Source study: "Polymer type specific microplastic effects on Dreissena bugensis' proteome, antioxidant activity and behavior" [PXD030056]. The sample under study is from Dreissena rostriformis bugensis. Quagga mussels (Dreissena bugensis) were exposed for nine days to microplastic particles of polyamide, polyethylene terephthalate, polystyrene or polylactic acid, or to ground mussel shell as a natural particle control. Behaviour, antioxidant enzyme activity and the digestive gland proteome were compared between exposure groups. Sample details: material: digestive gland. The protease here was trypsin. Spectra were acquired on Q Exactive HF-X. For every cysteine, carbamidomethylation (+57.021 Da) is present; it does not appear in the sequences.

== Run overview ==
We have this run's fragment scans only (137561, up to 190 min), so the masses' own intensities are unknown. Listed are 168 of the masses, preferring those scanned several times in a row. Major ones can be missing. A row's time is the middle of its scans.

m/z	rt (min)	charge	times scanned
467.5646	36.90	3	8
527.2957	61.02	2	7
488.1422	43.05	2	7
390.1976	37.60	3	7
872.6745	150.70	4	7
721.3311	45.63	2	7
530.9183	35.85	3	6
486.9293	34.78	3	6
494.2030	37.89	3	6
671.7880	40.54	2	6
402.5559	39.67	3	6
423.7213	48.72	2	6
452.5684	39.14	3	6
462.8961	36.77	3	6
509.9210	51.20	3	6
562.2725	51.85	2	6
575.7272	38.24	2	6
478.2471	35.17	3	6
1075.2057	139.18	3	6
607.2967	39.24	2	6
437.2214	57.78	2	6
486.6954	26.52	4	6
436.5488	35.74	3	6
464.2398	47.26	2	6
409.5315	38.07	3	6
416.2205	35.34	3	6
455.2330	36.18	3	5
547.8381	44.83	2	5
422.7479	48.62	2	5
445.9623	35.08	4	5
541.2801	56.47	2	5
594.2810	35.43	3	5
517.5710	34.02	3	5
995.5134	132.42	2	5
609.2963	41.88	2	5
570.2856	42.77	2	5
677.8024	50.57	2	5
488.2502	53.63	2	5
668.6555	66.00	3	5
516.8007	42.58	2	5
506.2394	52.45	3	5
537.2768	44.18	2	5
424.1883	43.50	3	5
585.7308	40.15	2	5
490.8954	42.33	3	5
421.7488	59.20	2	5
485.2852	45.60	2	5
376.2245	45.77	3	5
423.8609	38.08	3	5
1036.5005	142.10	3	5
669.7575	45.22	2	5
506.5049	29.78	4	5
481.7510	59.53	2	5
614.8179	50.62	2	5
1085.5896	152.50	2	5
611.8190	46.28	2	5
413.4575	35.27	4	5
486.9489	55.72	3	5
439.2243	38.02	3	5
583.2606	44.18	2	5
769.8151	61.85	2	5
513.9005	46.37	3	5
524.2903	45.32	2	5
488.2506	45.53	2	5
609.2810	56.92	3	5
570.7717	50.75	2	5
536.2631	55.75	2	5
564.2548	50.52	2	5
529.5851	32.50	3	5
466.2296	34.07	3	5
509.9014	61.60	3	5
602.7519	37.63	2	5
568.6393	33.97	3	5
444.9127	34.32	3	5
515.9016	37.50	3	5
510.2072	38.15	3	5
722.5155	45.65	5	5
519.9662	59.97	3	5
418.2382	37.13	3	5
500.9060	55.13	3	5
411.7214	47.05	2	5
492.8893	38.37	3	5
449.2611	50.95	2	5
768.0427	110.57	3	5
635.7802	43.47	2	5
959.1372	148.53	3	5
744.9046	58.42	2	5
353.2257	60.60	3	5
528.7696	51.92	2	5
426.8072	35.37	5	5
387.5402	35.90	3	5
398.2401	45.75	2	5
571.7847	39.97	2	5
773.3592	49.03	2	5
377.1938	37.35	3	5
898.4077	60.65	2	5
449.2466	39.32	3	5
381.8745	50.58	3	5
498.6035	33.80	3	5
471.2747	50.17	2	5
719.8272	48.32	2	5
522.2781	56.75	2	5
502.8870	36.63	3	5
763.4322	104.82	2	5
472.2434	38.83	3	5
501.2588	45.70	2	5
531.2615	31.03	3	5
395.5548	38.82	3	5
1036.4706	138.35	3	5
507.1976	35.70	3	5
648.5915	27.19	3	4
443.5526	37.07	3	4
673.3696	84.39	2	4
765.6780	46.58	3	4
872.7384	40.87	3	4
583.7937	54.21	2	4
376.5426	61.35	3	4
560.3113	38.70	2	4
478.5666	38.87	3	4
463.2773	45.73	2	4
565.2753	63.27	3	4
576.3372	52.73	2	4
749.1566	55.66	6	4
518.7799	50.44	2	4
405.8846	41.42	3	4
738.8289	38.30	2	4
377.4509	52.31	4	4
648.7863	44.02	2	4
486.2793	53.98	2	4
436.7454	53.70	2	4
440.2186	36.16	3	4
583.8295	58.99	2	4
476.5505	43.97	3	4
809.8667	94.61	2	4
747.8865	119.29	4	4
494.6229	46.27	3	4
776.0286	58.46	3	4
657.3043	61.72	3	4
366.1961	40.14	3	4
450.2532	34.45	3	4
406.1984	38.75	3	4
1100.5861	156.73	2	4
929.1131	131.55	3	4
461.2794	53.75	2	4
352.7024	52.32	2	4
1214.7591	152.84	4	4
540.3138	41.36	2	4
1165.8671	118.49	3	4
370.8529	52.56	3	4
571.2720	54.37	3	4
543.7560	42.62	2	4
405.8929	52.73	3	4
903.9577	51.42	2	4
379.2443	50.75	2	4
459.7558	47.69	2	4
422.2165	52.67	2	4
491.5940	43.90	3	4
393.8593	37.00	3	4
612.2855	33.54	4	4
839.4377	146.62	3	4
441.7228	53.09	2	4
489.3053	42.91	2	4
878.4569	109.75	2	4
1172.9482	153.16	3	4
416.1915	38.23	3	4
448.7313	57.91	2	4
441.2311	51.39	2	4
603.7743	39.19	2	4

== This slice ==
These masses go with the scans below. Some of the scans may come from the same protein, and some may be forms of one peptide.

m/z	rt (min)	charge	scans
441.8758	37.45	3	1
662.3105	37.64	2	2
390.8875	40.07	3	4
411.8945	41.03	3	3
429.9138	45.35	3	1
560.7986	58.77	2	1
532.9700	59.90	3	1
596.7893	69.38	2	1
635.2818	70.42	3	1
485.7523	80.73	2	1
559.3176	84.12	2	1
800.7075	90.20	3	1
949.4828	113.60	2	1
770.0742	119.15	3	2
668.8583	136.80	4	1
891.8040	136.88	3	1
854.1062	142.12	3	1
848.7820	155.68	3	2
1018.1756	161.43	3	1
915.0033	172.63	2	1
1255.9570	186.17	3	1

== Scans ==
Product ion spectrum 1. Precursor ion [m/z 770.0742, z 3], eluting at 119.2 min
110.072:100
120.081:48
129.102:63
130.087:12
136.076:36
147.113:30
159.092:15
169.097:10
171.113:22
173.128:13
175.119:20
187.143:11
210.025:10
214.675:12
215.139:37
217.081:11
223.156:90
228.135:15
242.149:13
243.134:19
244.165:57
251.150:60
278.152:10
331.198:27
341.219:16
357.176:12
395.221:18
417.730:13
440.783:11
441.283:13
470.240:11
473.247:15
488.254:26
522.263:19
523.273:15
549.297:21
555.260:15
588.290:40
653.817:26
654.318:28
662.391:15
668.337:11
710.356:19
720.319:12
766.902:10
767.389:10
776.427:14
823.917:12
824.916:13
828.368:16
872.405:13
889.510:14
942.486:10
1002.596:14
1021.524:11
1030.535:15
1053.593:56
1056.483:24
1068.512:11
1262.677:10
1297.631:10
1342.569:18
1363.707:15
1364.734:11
Interpreted peaks: 110.072 = H immonium; 223.156 = a2; 129.102 = y1-H2O; 251.150 = b2; 244.165 = y2; 120.081 = F immonium; 588.290 = b10++; 215.139 = internal IT; 147.113 = y1; 654.318 = b11++ 13C; 331.198 = y3; 653.817 = b11++; 549.297 = y5; 710.356 = b12++; 341.219 = internal LLN; 473.247 = b8++; 662.391 = y6; 228.135 = internal LN; 1363.707 = y12; 776.427 = y7; 1002.596 = y9; 889.510 = y8; 130.087 = y1-NH3; 823.917 = b14++; 187.143 = internal IT-CO; 766.902 = b13++; 1262.677 = y11
Call: HITLNTHQTEMLLNIFASPK
Estimated probability: 99%

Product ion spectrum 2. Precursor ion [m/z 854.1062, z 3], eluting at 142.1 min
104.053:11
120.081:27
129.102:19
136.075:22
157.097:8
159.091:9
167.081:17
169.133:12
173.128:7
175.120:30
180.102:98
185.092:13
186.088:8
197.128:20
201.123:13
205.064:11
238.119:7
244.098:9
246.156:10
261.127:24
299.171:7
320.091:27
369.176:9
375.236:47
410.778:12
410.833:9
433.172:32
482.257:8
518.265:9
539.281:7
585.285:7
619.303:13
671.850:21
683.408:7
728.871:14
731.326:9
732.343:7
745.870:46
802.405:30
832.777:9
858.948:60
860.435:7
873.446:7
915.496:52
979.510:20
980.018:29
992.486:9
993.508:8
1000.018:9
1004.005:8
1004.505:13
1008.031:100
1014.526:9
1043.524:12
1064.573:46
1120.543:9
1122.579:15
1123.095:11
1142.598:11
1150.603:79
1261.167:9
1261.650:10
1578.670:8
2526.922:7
Interpreted peaks: 1008.031 = y17++; 1150.603 = y20++; 858.948 = y14++; 915.496 = y15++; 375.236 = y3; 1064.573 = y18++; 433.172 = b4; 802.405 = y13++; 175.120 = y1; 980.018 = y16++ 13C; 120.081 = F immonium; 320.091 = internal M[+15.9949]GD; 261.127 = b2; 671.850 = y11++; 979.510 = y16++; 197.128 = b2-CH4SO; 728.871 = y12++; 201.123 = internal SI; 619.303 = y5; 104.053 = M immonium; 205.064 = internal M[+15.9949]G; 369.176 = b4-CH4SO; 832.777 = prec-CH4SO+++; 482.257 = b5-CH4SO; 186.088 = internal GQ; 299.171 = internal LGQ; 173.128 = internal SI-CO; 539.281 = b6-CH4SO
Call: LM[+15.9949]GDLGQILFNPIELRDEDSIR
Estimated probability: 99%

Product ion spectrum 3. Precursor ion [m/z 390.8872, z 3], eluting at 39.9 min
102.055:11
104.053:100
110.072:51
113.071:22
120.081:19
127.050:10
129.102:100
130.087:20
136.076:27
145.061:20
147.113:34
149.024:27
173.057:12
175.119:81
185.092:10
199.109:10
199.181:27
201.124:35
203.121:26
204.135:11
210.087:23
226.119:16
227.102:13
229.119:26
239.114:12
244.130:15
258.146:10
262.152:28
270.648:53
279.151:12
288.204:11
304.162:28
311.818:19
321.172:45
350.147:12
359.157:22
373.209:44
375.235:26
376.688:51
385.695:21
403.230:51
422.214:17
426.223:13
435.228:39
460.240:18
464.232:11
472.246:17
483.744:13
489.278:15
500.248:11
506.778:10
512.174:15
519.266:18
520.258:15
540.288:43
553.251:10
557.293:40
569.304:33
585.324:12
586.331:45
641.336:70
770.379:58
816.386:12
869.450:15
Interpreted peaks: none made
Call: none found
Several fragments fit a peptide of similar m/z: DGMVETHVER (3+), giving 173.057 = b2; 175.119 = y1; 304.162 = y2; 403.230 = y3; 540.288 = y4; 641.336 = y5; 770.379 = y6; 869.450 = y7

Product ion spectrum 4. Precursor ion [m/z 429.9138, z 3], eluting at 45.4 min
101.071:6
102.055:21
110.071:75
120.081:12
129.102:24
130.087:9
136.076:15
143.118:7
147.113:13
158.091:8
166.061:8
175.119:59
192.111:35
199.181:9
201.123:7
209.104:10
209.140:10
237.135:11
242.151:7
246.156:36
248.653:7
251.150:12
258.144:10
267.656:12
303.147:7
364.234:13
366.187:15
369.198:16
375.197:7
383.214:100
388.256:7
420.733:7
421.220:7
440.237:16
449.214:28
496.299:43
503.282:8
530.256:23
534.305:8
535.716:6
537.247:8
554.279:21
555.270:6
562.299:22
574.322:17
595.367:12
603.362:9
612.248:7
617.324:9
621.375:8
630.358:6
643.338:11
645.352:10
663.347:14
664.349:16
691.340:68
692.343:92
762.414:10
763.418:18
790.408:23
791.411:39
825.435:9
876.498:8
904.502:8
Interpreted peaks: 110.071 = H immonium; 175.119 = y1; 554.279 = y5; 440.237 = y4; 369.198 = y3; 364.234 = b3; 258.144 = internal VSA; 825.435 = y8; 199.181 = a2; 603.362 = b6-H2O; 621.375 = b6; 158.091 = y1-NH3; 537.247 = y5-NH3
Call: LIHVSALNAGHR
Estimated probability: 99%

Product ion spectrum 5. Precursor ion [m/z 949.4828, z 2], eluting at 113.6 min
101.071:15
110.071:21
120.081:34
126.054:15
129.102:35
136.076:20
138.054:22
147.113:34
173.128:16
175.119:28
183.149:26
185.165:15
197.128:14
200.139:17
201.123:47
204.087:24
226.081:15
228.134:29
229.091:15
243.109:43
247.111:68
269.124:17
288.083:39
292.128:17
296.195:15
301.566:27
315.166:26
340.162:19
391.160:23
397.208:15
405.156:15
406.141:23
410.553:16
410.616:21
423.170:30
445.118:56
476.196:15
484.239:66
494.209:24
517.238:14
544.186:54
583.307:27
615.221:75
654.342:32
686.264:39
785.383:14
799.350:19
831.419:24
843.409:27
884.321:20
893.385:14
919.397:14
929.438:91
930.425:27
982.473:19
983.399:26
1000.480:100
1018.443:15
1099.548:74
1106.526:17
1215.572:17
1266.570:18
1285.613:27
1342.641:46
Interpreted peaks: 1000.480 = y10; 929.438 = y9; 1099.548 = y11; 484.239 = y4; 201.123 = b2; 1342.641 = y13; 129.102 = y1-H2O; 147.113 = y1; 654.342 = y6; 228.134 = internal VAG; 583.307 = y5; 1285.613 = y12; 315.166 = internal SIN; 136.076 = Y immonium; 982.473 = y10-H2O; 173.128 = a2; 296.195 = b3-H2O; 101.071 = Q immonium; 397.208 = y3; 785.383 = y7
Call: ISINQGWVAGSMAVSSYK
Estimated probability: 90%

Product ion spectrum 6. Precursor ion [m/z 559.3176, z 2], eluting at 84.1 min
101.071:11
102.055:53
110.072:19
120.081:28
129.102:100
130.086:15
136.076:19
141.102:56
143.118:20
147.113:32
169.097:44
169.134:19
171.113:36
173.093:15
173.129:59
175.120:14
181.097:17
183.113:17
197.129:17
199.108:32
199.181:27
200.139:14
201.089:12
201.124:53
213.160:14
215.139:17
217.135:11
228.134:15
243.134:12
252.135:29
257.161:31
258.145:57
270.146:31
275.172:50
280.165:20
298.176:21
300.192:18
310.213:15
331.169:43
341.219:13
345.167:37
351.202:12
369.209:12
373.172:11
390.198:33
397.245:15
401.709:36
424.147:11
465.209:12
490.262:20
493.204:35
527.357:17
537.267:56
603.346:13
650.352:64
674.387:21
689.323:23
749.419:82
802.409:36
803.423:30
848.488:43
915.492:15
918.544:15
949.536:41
Interpreted peaks: 129.102 = y1-H2O; 749.419 = y6; 650.352 = y5; 258.145 = y2-NH3; 141.102 = a2; 537.267 = y4; 275.172 = y2; 169.097 = b2; 848.488 = y7; 949.536 = y8; 390.198 = y3; 147.113 = y1; 257.161 = y2-H2O; 270.146 = b3; 252.135 = b3-H2O; 120.081 = F immonium; 298.176 = internal PTV; 280.165 = internal PTV-H2O; 300.192 = internal TVV; 130.086 = y1-NH3; 397.245 = internal PTVV; 351.202 = b4-H2O; 373.172 = y3-NH3; 101.071 = Q immonium
Call: APTVVLFDQK
Estimated probability: 99%

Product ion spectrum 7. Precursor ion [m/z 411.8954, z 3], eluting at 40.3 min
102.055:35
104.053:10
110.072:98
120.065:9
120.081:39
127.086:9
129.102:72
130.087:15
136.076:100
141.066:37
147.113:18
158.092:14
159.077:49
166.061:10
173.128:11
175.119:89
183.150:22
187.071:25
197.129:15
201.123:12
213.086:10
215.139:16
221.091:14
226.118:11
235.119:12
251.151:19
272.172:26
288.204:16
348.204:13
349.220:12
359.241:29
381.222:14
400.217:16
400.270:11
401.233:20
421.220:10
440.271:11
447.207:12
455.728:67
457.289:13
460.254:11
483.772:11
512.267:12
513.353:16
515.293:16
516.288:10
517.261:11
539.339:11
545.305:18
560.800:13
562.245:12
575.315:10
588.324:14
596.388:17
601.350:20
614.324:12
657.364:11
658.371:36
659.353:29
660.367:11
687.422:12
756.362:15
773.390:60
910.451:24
Interpreted peaks: 110.072 = H immonium; 175.119 = y1; 455.728 = y8++; 773.390 = y7; 102.055 = E immonium; 359.241 = y3; 659.353 = y6; 910.451 = y8; 183.150 = a2; 545.305 = y5; 288.204 = y2; 756.362 = y7-NH3; 158.092 = y1-NH3; 560.800 = y10++; 348.204 = internal PLH; 512.267 = y9++
Call: IPLHNNGEAIR
Estimated probability: 99%

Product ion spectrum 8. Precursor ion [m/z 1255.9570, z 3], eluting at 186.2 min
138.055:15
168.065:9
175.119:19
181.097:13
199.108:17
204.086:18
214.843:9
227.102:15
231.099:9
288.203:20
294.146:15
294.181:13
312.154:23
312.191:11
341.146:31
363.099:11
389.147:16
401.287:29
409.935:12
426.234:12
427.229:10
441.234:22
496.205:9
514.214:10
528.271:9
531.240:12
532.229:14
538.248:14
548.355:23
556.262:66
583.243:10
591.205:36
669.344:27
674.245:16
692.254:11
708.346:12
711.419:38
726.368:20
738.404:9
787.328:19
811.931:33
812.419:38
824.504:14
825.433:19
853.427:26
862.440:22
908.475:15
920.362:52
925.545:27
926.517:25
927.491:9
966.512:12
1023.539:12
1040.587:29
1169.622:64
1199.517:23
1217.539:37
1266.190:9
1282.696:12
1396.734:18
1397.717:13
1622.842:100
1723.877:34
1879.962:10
Interpreted peaks: 1622.842 = y13; 556.262 = internal PTLED; 1169.622 = y9; 920.362 = b8; 711.419 = y5; 1217.539 = b11; 1723.877 = y14; 811.931 = y13++; 341.146 = internal PEN; 1040.587 = y8; 401.287 = y3; 925.545 = y7; 669.344 = internal PTLEDL; 853.427 = y14-H2O++; 548.355 = y4; 312.154 = b3-H2O; 1199.517 = b11-H2O; 441.234 = internal PTLE; 862.440 = y14++; 288.203 = y2; 787.328 = b7-H2O; 175.119 = y1; 1396.734 = y11; 199.108 = internal PT; 674.245 = b6-H2O; 389.147 = internal DCL; 227.102 = internal PE; 532.229 = b5; 824.504 = y6; 294.181 = internal LPT-H2O; 181.097 = internal PT-H2O; 1023.539 = y8-NH3; 1282.696 = y10; 692.254 = b6; 312.191 = internal LPT; 363.099 = internal SDC; 1879.962 = y16; 514.214 = b5-H2O; 231.099 = b2
Call: ETVSDCLDPSLPTLEDLGVTPENIEDTIYFLLR via the M+1 peak
Estimated probability: 99%

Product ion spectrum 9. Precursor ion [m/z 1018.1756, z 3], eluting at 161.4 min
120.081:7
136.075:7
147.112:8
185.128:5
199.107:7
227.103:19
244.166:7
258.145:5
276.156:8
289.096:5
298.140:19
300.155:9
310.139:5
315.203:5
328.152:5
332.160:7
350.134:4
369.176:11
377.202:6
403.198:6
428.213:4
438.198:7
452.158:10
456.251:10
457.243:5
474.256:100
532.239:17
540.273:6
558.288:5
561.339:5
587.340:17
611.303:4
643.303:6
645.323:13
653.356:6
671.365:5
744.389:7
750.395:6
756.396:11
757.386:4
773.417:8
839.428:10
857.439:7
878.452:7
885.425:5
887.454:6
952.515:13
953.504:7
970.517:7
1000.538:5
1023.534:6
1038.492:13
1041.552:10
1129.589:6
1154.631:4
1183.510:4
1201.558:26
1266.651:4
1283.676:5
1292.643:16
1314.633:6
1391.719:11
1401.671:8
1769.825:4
Interpreted peaks: 474.256 = y4; 1201.558 = y9; 298.140 = internal PEA; 227.103 = internal EP; 587.340 = y5; 1038.492 = y8; 952.515 = b10-H2O; 756.396 = b8; 369.176 = internal PEAA; 1041.552 = b11; 456.251 = y4-H2O; 839.428 = b9-H2O; 452.158 = internal YCQ; 300.155 = b3; 147.112 = y1; 276.156 = y2; 1401.671 = y11; 136.075 = Y immonium; 970.517 = b10; 953.504 = b10-NH3; 199.107 = internal PT; 857.439 = b9; 878.452 = y7; 643.303 = b7; 377.202 = y3; 750.395 = y6; 1314.633 = y10; 1023.534 = b11-H2O; 885.425 = y15++; 258.145 = y2-H2O; 328.152 = internal PTE; 1283.676 = b13; 289.096 = internal CQ; 185.128 = internal IA; 310.139 = internal PTE-H2O; 1266.651 = b13-NH3; 428.213 = b5; 1154.631 = b12; 1769.825 = y15
Call: ADIAGSQLTIALEPEAASLYCQYLPTEK
Estimated probability: 99%
Probable co-eluting peptide: SPFAEIVYELNPDFVAPK (2+), giving 244.166 = y2; 315.203 = y3; 332.160 = b3; 403.198 = b4; 532.239 = b5; 561.339 = y5; 645.323 = b6; 744.389 = b7; 773.417 = y7; 887.454 = y8; 1000.538 = y9; 1129.589 = y10; 1292.643 = y11; 1391.719 = y12

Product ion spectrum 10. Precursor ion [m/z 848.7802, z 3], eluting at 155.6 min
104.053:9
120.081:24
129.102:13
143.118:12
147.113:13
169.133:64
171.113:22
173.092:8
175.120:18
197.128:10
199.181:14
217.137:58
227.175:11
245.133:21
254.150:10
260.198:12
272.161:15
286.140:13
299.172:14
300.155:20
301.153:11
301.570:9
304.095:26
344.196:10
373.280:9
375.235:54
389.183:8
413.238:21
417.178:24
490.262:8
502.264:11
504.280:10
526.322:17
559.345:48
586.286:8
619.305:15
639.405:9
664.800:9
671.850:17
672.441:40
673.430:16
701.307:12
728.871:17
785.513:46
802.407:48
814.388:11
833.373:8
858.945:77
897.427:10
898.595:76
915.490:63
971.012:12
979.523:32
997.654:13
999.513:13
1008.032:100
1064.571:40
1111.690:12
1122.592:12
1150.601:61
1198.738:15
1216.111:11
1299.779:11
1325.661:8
Relative to scan 2, the neutral mass is about 15.98 Da lighter. The peaks in common include that scan's y12++, y13++, y14++, y15++, y16++, y17++, y18++ and y20++.
Interpreted peaks: 1008.032 = y17++; 858.945 = y14++; 915.490 = y15++; 1150.601 = y20++; 217.137 = a2; 375.235 = y3; 802.407 = y13++; 1064.571 = y18++; 979.523 = y16++; 304.095 = internal MGD; 417.178 = b4; 120.081 = F immonium; 245.133 = b2; 175.120 = y1; 728.871 = y12++; 671.850 = y11++; 619.305 = y5; 199.181 = internal IL-CO; 299.172 = internal LGQ; 286.140 = internal GDL; 999.513 = y17-NH3++; 971.012 = y16-NH3++; 301.153 = y5-H2O++; 502.264 = y8++; 227.175 = internal IL; 1216.111 = y21++; 104.053 = M immonium; 389.183 = a4; 490.262 = y4; 1325.661 = y11-NH3
Call: LMGDLGQILFNPIELRDEDSIR
Estimated probability: 90%
Probable co-eluting peptide: VATAQDDITGDGTTSNVLIIGELLK (3+), giving 147.113 = y1; 171.113 = b2; 260.198 = y2; 272.161 = b3; 373.280 = y3; 559.345 = y5; 586.286 = b6; 701.307 = b7; 785.513 = y7; 814.388 = b8; 898.595 = y8; 1198.738 = y11

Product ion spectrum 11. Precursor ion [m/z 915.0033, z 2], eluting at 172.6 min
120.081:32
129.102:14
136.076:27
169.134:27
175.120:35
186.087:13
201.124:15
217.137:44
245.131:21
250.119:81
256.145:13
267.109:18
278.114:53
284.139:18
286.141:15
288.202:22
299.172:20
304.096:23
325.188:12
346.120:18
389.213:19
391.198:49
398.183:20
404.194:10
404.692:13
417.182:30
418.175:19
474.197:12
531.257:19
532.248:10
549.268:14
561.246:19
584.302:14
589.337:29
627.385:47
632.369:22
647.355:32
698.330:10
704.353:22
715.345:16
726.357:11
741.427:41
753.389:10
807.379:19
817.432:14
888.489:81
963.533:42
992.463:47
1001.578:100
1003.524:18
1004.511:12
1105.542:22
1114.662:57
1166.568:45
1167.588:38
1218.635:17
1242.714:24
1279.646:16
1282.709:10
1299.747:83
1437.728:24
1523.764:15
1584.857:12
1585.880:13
Relative to scan 10, the neutral mass is about 715.33 Da lighter. Recurring here: scan 10's b2, b4 and y1.
Interpreted peaks: 1001.578 = y8; 1299.747 = y11; 888.489 = y7; 1114.662 = y9; 627.385 = y5; 217.137 = a2; 741.427 = y6; 175.120 = y1; 120.081 = F immonium; 417.182 = b4; 1242.714 = y10; 304.096 = internal MGD; 288.202 = y2; 245.131 = b2; 299.172 = internal LGQ; 284.139 = b3-H2O; 715.345 = b7; 286.141 = internal GDL; 186.087 = internal GQ; 1584.857 = y14; 325.188 = internal NPI; 1282.709 = y11-NH3; 698.330 = b7-NH3
Call: LMGDLGQILFNPIELR
Estimated probability: 99%

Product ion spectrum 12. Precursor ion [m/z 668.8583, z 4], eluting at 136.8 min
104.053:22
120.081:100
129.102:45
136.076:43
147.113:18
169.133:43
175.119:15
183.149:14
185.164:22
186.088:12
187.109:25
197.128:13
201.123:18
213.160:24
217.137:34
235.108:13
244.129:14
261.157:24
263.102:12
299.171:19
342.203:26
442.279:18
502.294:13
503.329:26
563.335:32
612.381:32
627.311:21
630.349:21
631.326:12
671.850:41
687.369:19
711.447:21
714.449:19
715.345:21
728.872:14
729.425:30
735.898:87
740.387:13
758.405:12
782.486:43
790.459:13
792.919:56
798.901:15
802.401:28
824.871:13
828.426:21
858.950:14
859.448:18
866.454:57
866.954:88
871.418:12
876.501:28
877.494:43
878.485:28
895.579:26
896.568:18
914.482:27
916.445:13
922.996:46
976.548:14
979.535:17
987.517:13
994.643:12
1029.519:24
Relative to scan 10, the neutral mass is about 128.09 Da heavier. Moved by the same mass, divided by the ion's charge: scan 10's y3 to 503.329 (y4 here), y11++ to 735.898 (y12++ here), y12++ to 792.919 (y13++ here), y13++ to 866.454 (y14++ here), y14++ to 922.996 (y15++ here).
Interpreted peaks: 120.081 = F immonium; 866.954 = y14++ 13C; 735.898 = y12++; 866.454 = y14++; 792.919 = y13++; 922.996 = y15++; 129.102 = y1-H2O; 217.137 = a2; 914.482 = y15-NH3++; 503.329 = y4; 104.053 = M immonium; 828.426 = b8; 715.345 = b7; 687.369 = y11++; 299.171 = internal LGQ; 147.113 = y1; 979.535 = y16++
Call: LMGDLGQILFNPIELRDEDSIRK
Estimated probability: 90%

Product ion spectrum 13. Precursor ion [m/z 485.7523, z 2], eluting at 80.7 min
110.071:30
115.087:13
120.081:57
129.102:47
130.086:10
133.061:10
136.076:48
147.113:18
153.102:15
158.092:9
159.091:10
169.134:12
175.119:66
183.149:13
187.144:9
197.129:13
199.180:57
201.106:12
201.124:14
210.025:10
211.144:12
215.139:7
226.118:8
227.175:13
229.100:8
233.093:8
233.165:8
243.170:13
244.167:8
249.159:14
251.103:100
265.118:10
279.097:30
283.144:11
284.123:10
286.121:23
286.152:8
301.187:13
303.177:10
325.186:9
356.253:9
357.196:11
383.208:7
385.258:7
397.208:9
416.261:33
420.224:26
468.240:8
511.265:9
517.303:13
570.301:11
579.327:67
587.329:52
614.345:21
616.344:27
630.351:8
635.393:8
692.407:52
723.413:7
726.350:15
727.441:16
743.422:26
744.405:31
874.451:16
Interpreted peaks: 251.103 = a2; 579.327 = y4; 175.119 = y1; 692.407 = y5; 136.076 = Y immonium; 416.261 = y3; 279.097 = b2; 303.177 = y2; 158.092 = y1-NH3; 286.152 = y2-NH3
Call: DYLYLQR
Estimated probability: 99%

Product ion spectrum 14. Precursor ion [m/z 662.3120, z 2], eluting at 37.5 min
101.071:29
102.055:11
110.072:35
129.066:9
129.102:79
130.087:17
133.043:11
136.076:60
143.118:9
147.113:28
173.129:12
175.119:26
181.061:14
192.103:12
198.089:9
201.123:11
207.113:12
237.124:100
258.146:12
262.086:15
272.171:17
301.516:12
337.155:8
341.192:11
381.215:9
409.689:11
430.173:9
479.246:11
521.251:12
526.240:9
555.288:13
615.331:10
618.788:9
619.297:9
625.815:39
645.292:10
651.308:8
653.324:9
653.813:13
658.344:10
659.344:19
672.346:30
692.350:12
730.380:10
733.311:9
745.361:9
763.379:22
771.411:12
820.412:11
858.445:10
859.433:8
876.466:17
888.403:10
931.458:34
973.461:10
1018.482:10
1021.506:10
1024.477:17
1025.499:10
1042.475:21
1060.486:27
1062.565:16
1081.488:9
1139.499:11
Interpreted peaks: 237.124 = a2; 129.102 = y1-H2O; 136.076 = Y immonium; 110.072 = H immonium; 931.458 = y8; 672.346 = y6; 101.071 = Q immonium; 147.113 = y1; 1042.475 = y9-NH3; 130.087 = y1-NH3; 771.411 = y7; 133.043 = C(cam) immonium; 615.331 = y5; 381.215 = y3
Call: TYQCVGPHAYK
Estimated probability: 99%

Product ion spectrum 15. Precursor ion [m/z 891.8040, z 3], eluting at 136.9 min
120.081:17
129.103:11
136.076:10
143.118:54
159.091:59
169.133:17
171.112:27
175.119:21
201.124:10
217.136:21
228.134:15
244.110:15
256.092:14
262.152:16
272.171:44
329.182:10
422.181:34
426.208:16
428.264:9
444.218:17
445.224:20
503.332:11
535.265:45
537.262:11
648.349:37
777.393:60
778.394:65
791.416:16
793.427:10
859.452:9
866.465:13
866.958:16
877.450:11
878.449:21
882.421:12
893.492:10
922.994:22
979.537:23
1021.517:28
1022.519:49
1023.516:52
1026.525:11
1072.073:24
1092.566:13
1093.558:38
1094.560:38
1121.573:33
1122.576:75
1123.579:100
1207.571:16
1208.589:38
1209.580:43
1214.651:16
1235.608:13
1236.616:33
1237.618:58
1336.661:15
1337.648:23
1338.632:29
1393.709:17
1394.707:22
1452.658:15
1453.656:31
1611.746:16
Interpreted peaks: 1072.073 = y18++; 979.537 = y16++; 922.994 = y15++; 217.136 = a2; 120.081 = F immonium; 1214.651 = y21++; 866.465 = y14++; 129.103 = y1-H2O; 503.332 = y4
Call: LMGDLGQILFNPIELRDEDSIRK via the M+1 peak
Estimated probability: 90%

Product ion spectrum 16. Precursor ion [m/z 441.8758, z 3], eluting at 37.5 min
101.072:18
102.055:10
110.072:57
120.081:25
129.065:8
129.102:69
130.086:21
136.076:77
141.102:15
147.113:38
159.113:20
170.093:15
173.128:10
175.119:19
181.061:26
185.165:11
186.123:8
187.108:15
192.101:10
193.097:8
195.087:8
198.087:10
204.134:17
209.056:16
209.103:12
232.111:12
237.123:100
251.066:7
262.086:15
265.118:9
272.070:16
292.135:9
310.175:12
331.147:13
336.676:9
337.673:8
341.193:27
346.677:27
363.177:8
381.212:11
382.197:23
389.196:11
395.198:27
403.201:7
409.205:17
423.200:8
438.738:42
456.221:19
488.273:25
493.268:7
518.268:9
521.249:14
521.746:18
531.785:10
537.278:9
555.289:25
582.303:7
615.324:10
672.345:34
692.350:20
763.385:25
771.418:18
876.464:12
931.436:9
Same neutral mass as scan 14, at another charge and at about the same time. The peaks in common include scan 14's y1, y3, y5, y6, y7 and y8.
Interpreted peaks: 237.123 = a2; 136.076 = Y immonium; 129.102 = y1-H2O; 110.072 = H immonium; 147.113 = y1; 672.345 = y6; 130.086 = y1-NH3; 521.746 = y9-NH3++; 101.072 = Q immonium; 771.418 = y7; 310.175 = y2; 381.212 = y3; 615.324 = y5; 336.676 = y6++; 518.268 = y4; 265.118 = b2; 931.436 = y8; 363.177 = internal GPHA
Call: TYQCVGPHAYK
Estimated probability: 99%

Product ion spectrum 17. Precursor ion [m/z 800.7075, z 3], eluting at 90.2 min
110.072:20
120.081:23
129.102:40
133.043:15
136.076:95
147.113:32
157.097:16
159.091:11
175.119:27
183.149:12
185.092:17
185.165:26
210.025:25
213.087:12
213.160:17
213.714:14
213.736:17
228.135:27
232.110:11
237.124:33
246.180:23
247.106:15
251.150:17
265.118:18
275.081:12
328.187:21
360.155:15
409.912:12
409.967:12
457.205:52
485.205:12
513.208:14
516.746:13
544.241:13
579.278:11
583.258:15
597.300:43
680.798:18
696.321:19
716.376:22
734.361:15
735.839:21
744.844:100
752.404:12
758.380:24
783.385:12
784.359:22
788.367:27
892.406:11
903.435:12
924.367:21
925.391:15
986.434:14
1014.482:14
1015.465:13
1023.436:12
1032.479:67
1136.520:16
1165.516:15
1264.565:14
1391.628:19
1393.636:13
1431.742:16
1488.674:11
Interpreted peaks: 744.844 = y13++; 136.076 = Y immonium; 1032.479 = y9; 457.205 = a4; 597.300 = y5; 129.102 = y1-H2O; 237.124 = a2; 147.113 = y1; 788.367 = y14++; 228.135 = internal IN; 120.081 = F immonium; 735.839 = y13-H2O++; 110.072 = H immonium; 1391.628 = y12; 696.321 = y12++; 265.118 = b2; 185.092 = internal SP; 157.097 = internal SP-CO; 360.155 = internal PFD; 734.361 = y6; 247.106 = b2-H2O; 1014.482 = y9-H2O; 516.746 = y9++; 1015.465 = b18++; 485.205 = b4; 213.087 = internal DP; 1488.674 = y13; 579.278 = y5-H2O
Call: YTYGINISPPFDPNSHPESHK
Estimated probability: 90%

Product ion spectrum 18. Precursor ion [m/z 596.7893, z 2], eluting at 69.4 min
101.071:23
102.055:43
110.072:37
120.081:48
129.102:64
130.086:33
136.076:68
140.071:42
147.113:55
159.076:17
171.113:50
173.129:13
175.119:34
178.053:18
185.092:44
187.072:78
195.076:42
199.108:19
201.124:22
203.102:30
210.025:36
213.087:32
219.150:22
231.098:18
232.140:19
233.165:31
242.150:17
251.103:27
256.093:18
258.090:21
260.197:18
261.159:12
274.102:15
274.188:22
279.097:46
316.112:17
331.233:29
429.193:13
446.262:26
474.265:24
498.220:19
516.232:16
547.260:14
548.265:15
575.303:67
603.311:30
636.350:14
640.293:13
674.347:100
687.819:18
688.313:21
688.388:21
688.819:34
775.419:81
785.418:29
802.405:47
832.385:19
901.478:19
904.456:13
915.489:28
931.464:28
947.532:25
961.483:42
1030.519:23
Interpreted peaks: 775.419 = y7; 575.303 = y5; 129.102 = y1-H2O; 147.113 = y1; 102.055 = a1; 961.483 = y9; 130.086 = y1-NH3; 213.087 = b2-H2O; 203.102 = a2; 331.233 = y3; 446.262 = y4; 688.388 = y6; 256.093 = internal GES-H2O; 231.098 = b2; 260.197 = y2; 316.112 = internal EDA; 274.102 = internal GES; 904.456 = y8
Call: ETGESIEDAIK via the M+1 peak
Estimated probability: 99%

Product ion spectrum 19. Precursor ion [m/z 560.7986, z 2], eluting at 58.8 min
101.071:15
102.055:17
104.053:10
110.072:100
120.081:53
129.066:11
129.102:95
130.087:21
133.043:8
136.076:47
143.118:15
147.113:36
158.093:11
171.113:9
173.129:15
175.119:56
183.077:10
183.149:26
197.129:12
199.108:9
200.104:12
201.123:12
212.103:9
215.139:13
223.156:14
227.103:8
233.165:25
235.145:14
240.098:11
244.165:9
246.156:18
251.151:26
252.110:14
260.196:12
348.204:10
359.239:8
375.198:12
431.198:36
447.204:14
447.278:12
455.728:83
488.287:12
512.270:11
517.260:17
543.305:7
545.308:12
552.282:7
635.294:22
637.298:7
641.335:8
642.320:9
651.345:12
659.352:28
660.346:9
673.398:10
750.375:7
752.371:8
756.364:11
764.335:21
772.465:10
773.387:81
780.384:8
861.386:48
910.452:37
Against scan 7, this peptide measures about 113.08 Da lighter. The peaks in common include that scan's y1, y3, y5, y6, y7, y8, y8++ and y9++.
Interpreted peaks: 110.072 = H immonium; 455.728 = y8++; 773.387 = y7; 175.119 = y1; 910.452 = y8; 659.352 = y6; 183.149 = a2; 102.055 = E immonium; 488.287 = y4; 545.308 = y5; 158.093 = y1-NH3; 512.270 = y9++; 756.364 = y7-NH3; 348.204 = b3; 642.320 = y6-NH3; 359.239 = y3; 641.335 = y6-H2O; 552.282 = prec-NH3++
Call: PLHNNGEAIR
Estimated probability: 99%

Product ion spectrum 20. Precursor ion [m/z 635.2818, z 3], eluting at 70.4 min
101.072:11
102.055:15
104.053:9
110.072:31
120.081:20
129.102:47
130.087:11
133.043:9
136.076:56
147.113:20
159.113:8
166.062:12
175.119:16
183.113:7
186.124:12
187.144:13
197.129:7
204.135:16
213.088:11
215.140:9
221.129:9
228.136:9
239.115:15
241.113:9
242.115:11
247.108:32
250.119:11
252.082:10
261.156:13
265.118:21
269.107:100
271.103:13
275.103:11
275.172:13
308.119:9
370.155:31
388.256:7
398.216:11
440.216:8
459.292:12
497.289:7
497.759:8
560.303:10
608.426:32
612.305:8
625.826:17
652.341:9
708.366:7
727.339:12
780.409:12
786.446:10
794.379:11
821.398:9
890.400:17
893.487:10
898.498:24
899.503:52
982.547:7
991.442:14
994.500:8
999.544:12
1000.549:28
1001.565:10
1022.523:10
Interpreted peaks: 136.076 = Y immonium; 129.102 = y1-H2O; 110.072 = H immonium; 265.118 = a2; 147.113 = y1; 890.400 = y7; 102.055 = a1; 991.442 = y8; 261.156 = y2; 727.339 = y6; 275.103 = b2-H2O; 398.216 = y3; 130.087 = y1-NH3; 612.305 = y5; 497.289 = y4
Call: EYETLNYTYDDVHNK
Estimated probability: 99%
Probable co-eluting peptide: MHTPNLDALAGK (2+), giving 204.135 = y2; 269.107 = b2; 275.172 = y3; 370.155 = b3; 388.256 = y4; 459.292 = y5; 898.498 = y9; 999.544 = y10

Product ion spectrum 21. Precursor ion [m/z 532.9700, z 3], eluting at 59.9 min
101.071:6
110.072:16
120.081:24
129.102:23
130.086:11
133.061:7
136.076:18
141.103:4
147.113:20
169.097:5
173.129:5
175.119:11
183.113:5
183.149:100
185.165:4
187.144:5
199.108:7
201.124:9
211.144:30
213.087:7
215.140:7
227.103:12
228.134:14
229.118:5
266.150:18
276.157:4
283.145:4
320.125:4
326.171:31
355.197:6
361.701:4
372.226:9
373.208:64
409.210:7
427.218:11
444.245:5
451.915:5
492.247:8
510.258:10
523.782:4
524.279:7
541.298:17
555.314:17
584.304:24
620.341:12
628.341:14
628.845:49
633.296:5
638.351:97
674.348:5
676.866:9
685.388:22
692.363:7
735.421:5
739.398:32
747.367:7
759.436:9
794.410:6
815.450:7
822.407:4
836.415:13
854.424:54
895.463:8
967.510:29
Interpreted peaks: 628.845 = y11++; 120.081 = F immonium; 685.388 = y12++; 555.314 = y10++; 110.072 = H immonium; 228.134 = b3; 175.119 = y1; 759.436 = y7; 101.071 = a2
Call: GAVIFGHRP[+15.9949]VAITSR
Estimated probability: 35%
Other candidates: something else, probability 65%

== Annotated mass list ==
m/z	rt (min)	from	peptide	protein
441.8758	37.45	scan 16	TYQCVGPHAYK	NADH dehydrogenase [ubiquinone] 1 alpha subcomplex subunit 9, mitochondrial (A0A9D4N7I3)
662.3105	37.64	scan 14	TYQCVGPHAYK	NADH dehydrogenase [ubiquinone] 1 alpha subcomplex subunit 9, mitochondrial (A0A9D4N7I3)
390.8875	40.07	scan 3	unassigned	-
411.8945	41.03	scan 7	IPLHNNGEAIR	NADH dehydrogenase [ubiquinone] 1 alpha subcomplex subunit 9, mitochondrial (A0A9D4N7I3)
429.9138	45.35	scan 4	LIHVSALNAGHR	NADH dehydrogenase [ubiquinone] 1 alpha subcomplex subunit 9, mitochondrial (A0A9D4N7I3)
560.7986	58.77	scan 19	PLHNNGEAIR	NADH dehydrogenase [ubiquinone] 1 alpha subcomplex subunit 9, mitochondrial (A0A9D4N7I3)
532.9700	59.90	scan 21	GAVIFGHRP[+15.9949]VAITSR (only a guess)	Heat shock 70 kDa protein (A0A9D4KMT0), if the peptide is right
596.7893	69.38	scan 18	ETGESIEDAIK via the M+1 peak	Heat shock 70 kDa protein (A0A9D4KMT0)
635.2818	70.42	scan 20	EYETLNYTYDDVHNK	NADH dehydrogenase [ubiquinone] 1 alpha subcomplex subunit 9, mitochondrial (A0A9D4N7I3)
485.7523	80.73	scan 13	DYLYLQR	Heat shock 70 kDa protein (A0A9D4KMT0)
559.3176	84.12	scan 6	APTVVLFDQK	Heat shock 70 kDa protein (A0A9D4KMT0)
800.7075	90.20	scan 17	YTYGINISPPFDPNSHPESHK	Heat shock 70 kDa protein (A0A9D4KMT0)
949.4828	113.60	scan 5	ISINQGWVAGSMAVSSYK	Heat shock 70 kDa protein (A0A9D4KMT0)
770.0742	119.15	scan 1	HITLNTHQTEMLLNIFASPK	Heat shock 70 kDa protein (A0A9D4KMT0)
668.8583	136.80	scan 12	LMGDLGQILFNPIELRDEDSIRK	NADH dehydrogenase [ubiquinone] 1 alpha subcomplex subunit 9, mitochondrial (A0A9D4N7I3)
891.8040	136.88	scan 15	LMGDLGQILFNPIELRDEDSIRK via the M+1 peak	NADH dehydrogenase [ubiquinone] 1 alpha subcomplex subunit 9, mitochondrial (A0A9D4N7I3)
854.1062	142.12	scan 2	LM[+15.9949]GDLGQILFNPIELRDEDSIR	NADH dehydrogenase [ubiquinone] 1 alpha subcomplex subunit 9, mitochondrial (A0A9D4N7I3)
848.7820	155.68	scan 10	LMGDLGQILFNPIELRDEDSIR	NADH dehydrogenase [ubiquinone] 1 alpha subcomplex subunit 9, mitochondrial (A0A9D4N7I3)
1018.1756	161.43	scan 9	ADIAGSQLTIALEPEAASLYCQYLPTEK	Heat shock 70 kDa protein (A0A9D4KMT0)
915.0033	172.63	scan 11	LMGDLGQILFNPIELR	NADH dehydrogenase [ubiquinone] 1 alpha subcomplex subunit 9, mitochondrial (A0A9D4N7I3)
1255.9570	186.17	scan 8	ETVSDCLDPSLPTLEDLGVTPENIEDTIYFLLR via the M+1 peak	NADH dehydrogenase [ubiquinone] 1 alpha subcomplex subunit 9, mitochondrial (A0A9D4N7I3)

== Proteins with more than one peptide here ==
- Scans 1, 5, 6, 9, 13, 17 and 18: 7 peptides of Heat shock 70 kDa protein (DPMN_116257, A0A9D4KMT0, Dreissena polymorpha). These scans cover residues 41-68, 184-211, 295-301, 333-343, 451-471 and 504-523 of its 584 residues. Scan 21 may belong here too.
- Scans 2, 4, 7, 8, 10, 11, 12, 14, 15, 16, 19 and 20: 9 peptides of NADH dehydrogenase [ubiquinone] 1 alpha subcomplex subunit 9, mitochondrial (DPMN_015307, A0A9D4N7I3, Dreissena polymorpha). These scans cover residues 84-106, 121-135, 152-163, 235-245, 270-280 and 334-366 of its 398 residues.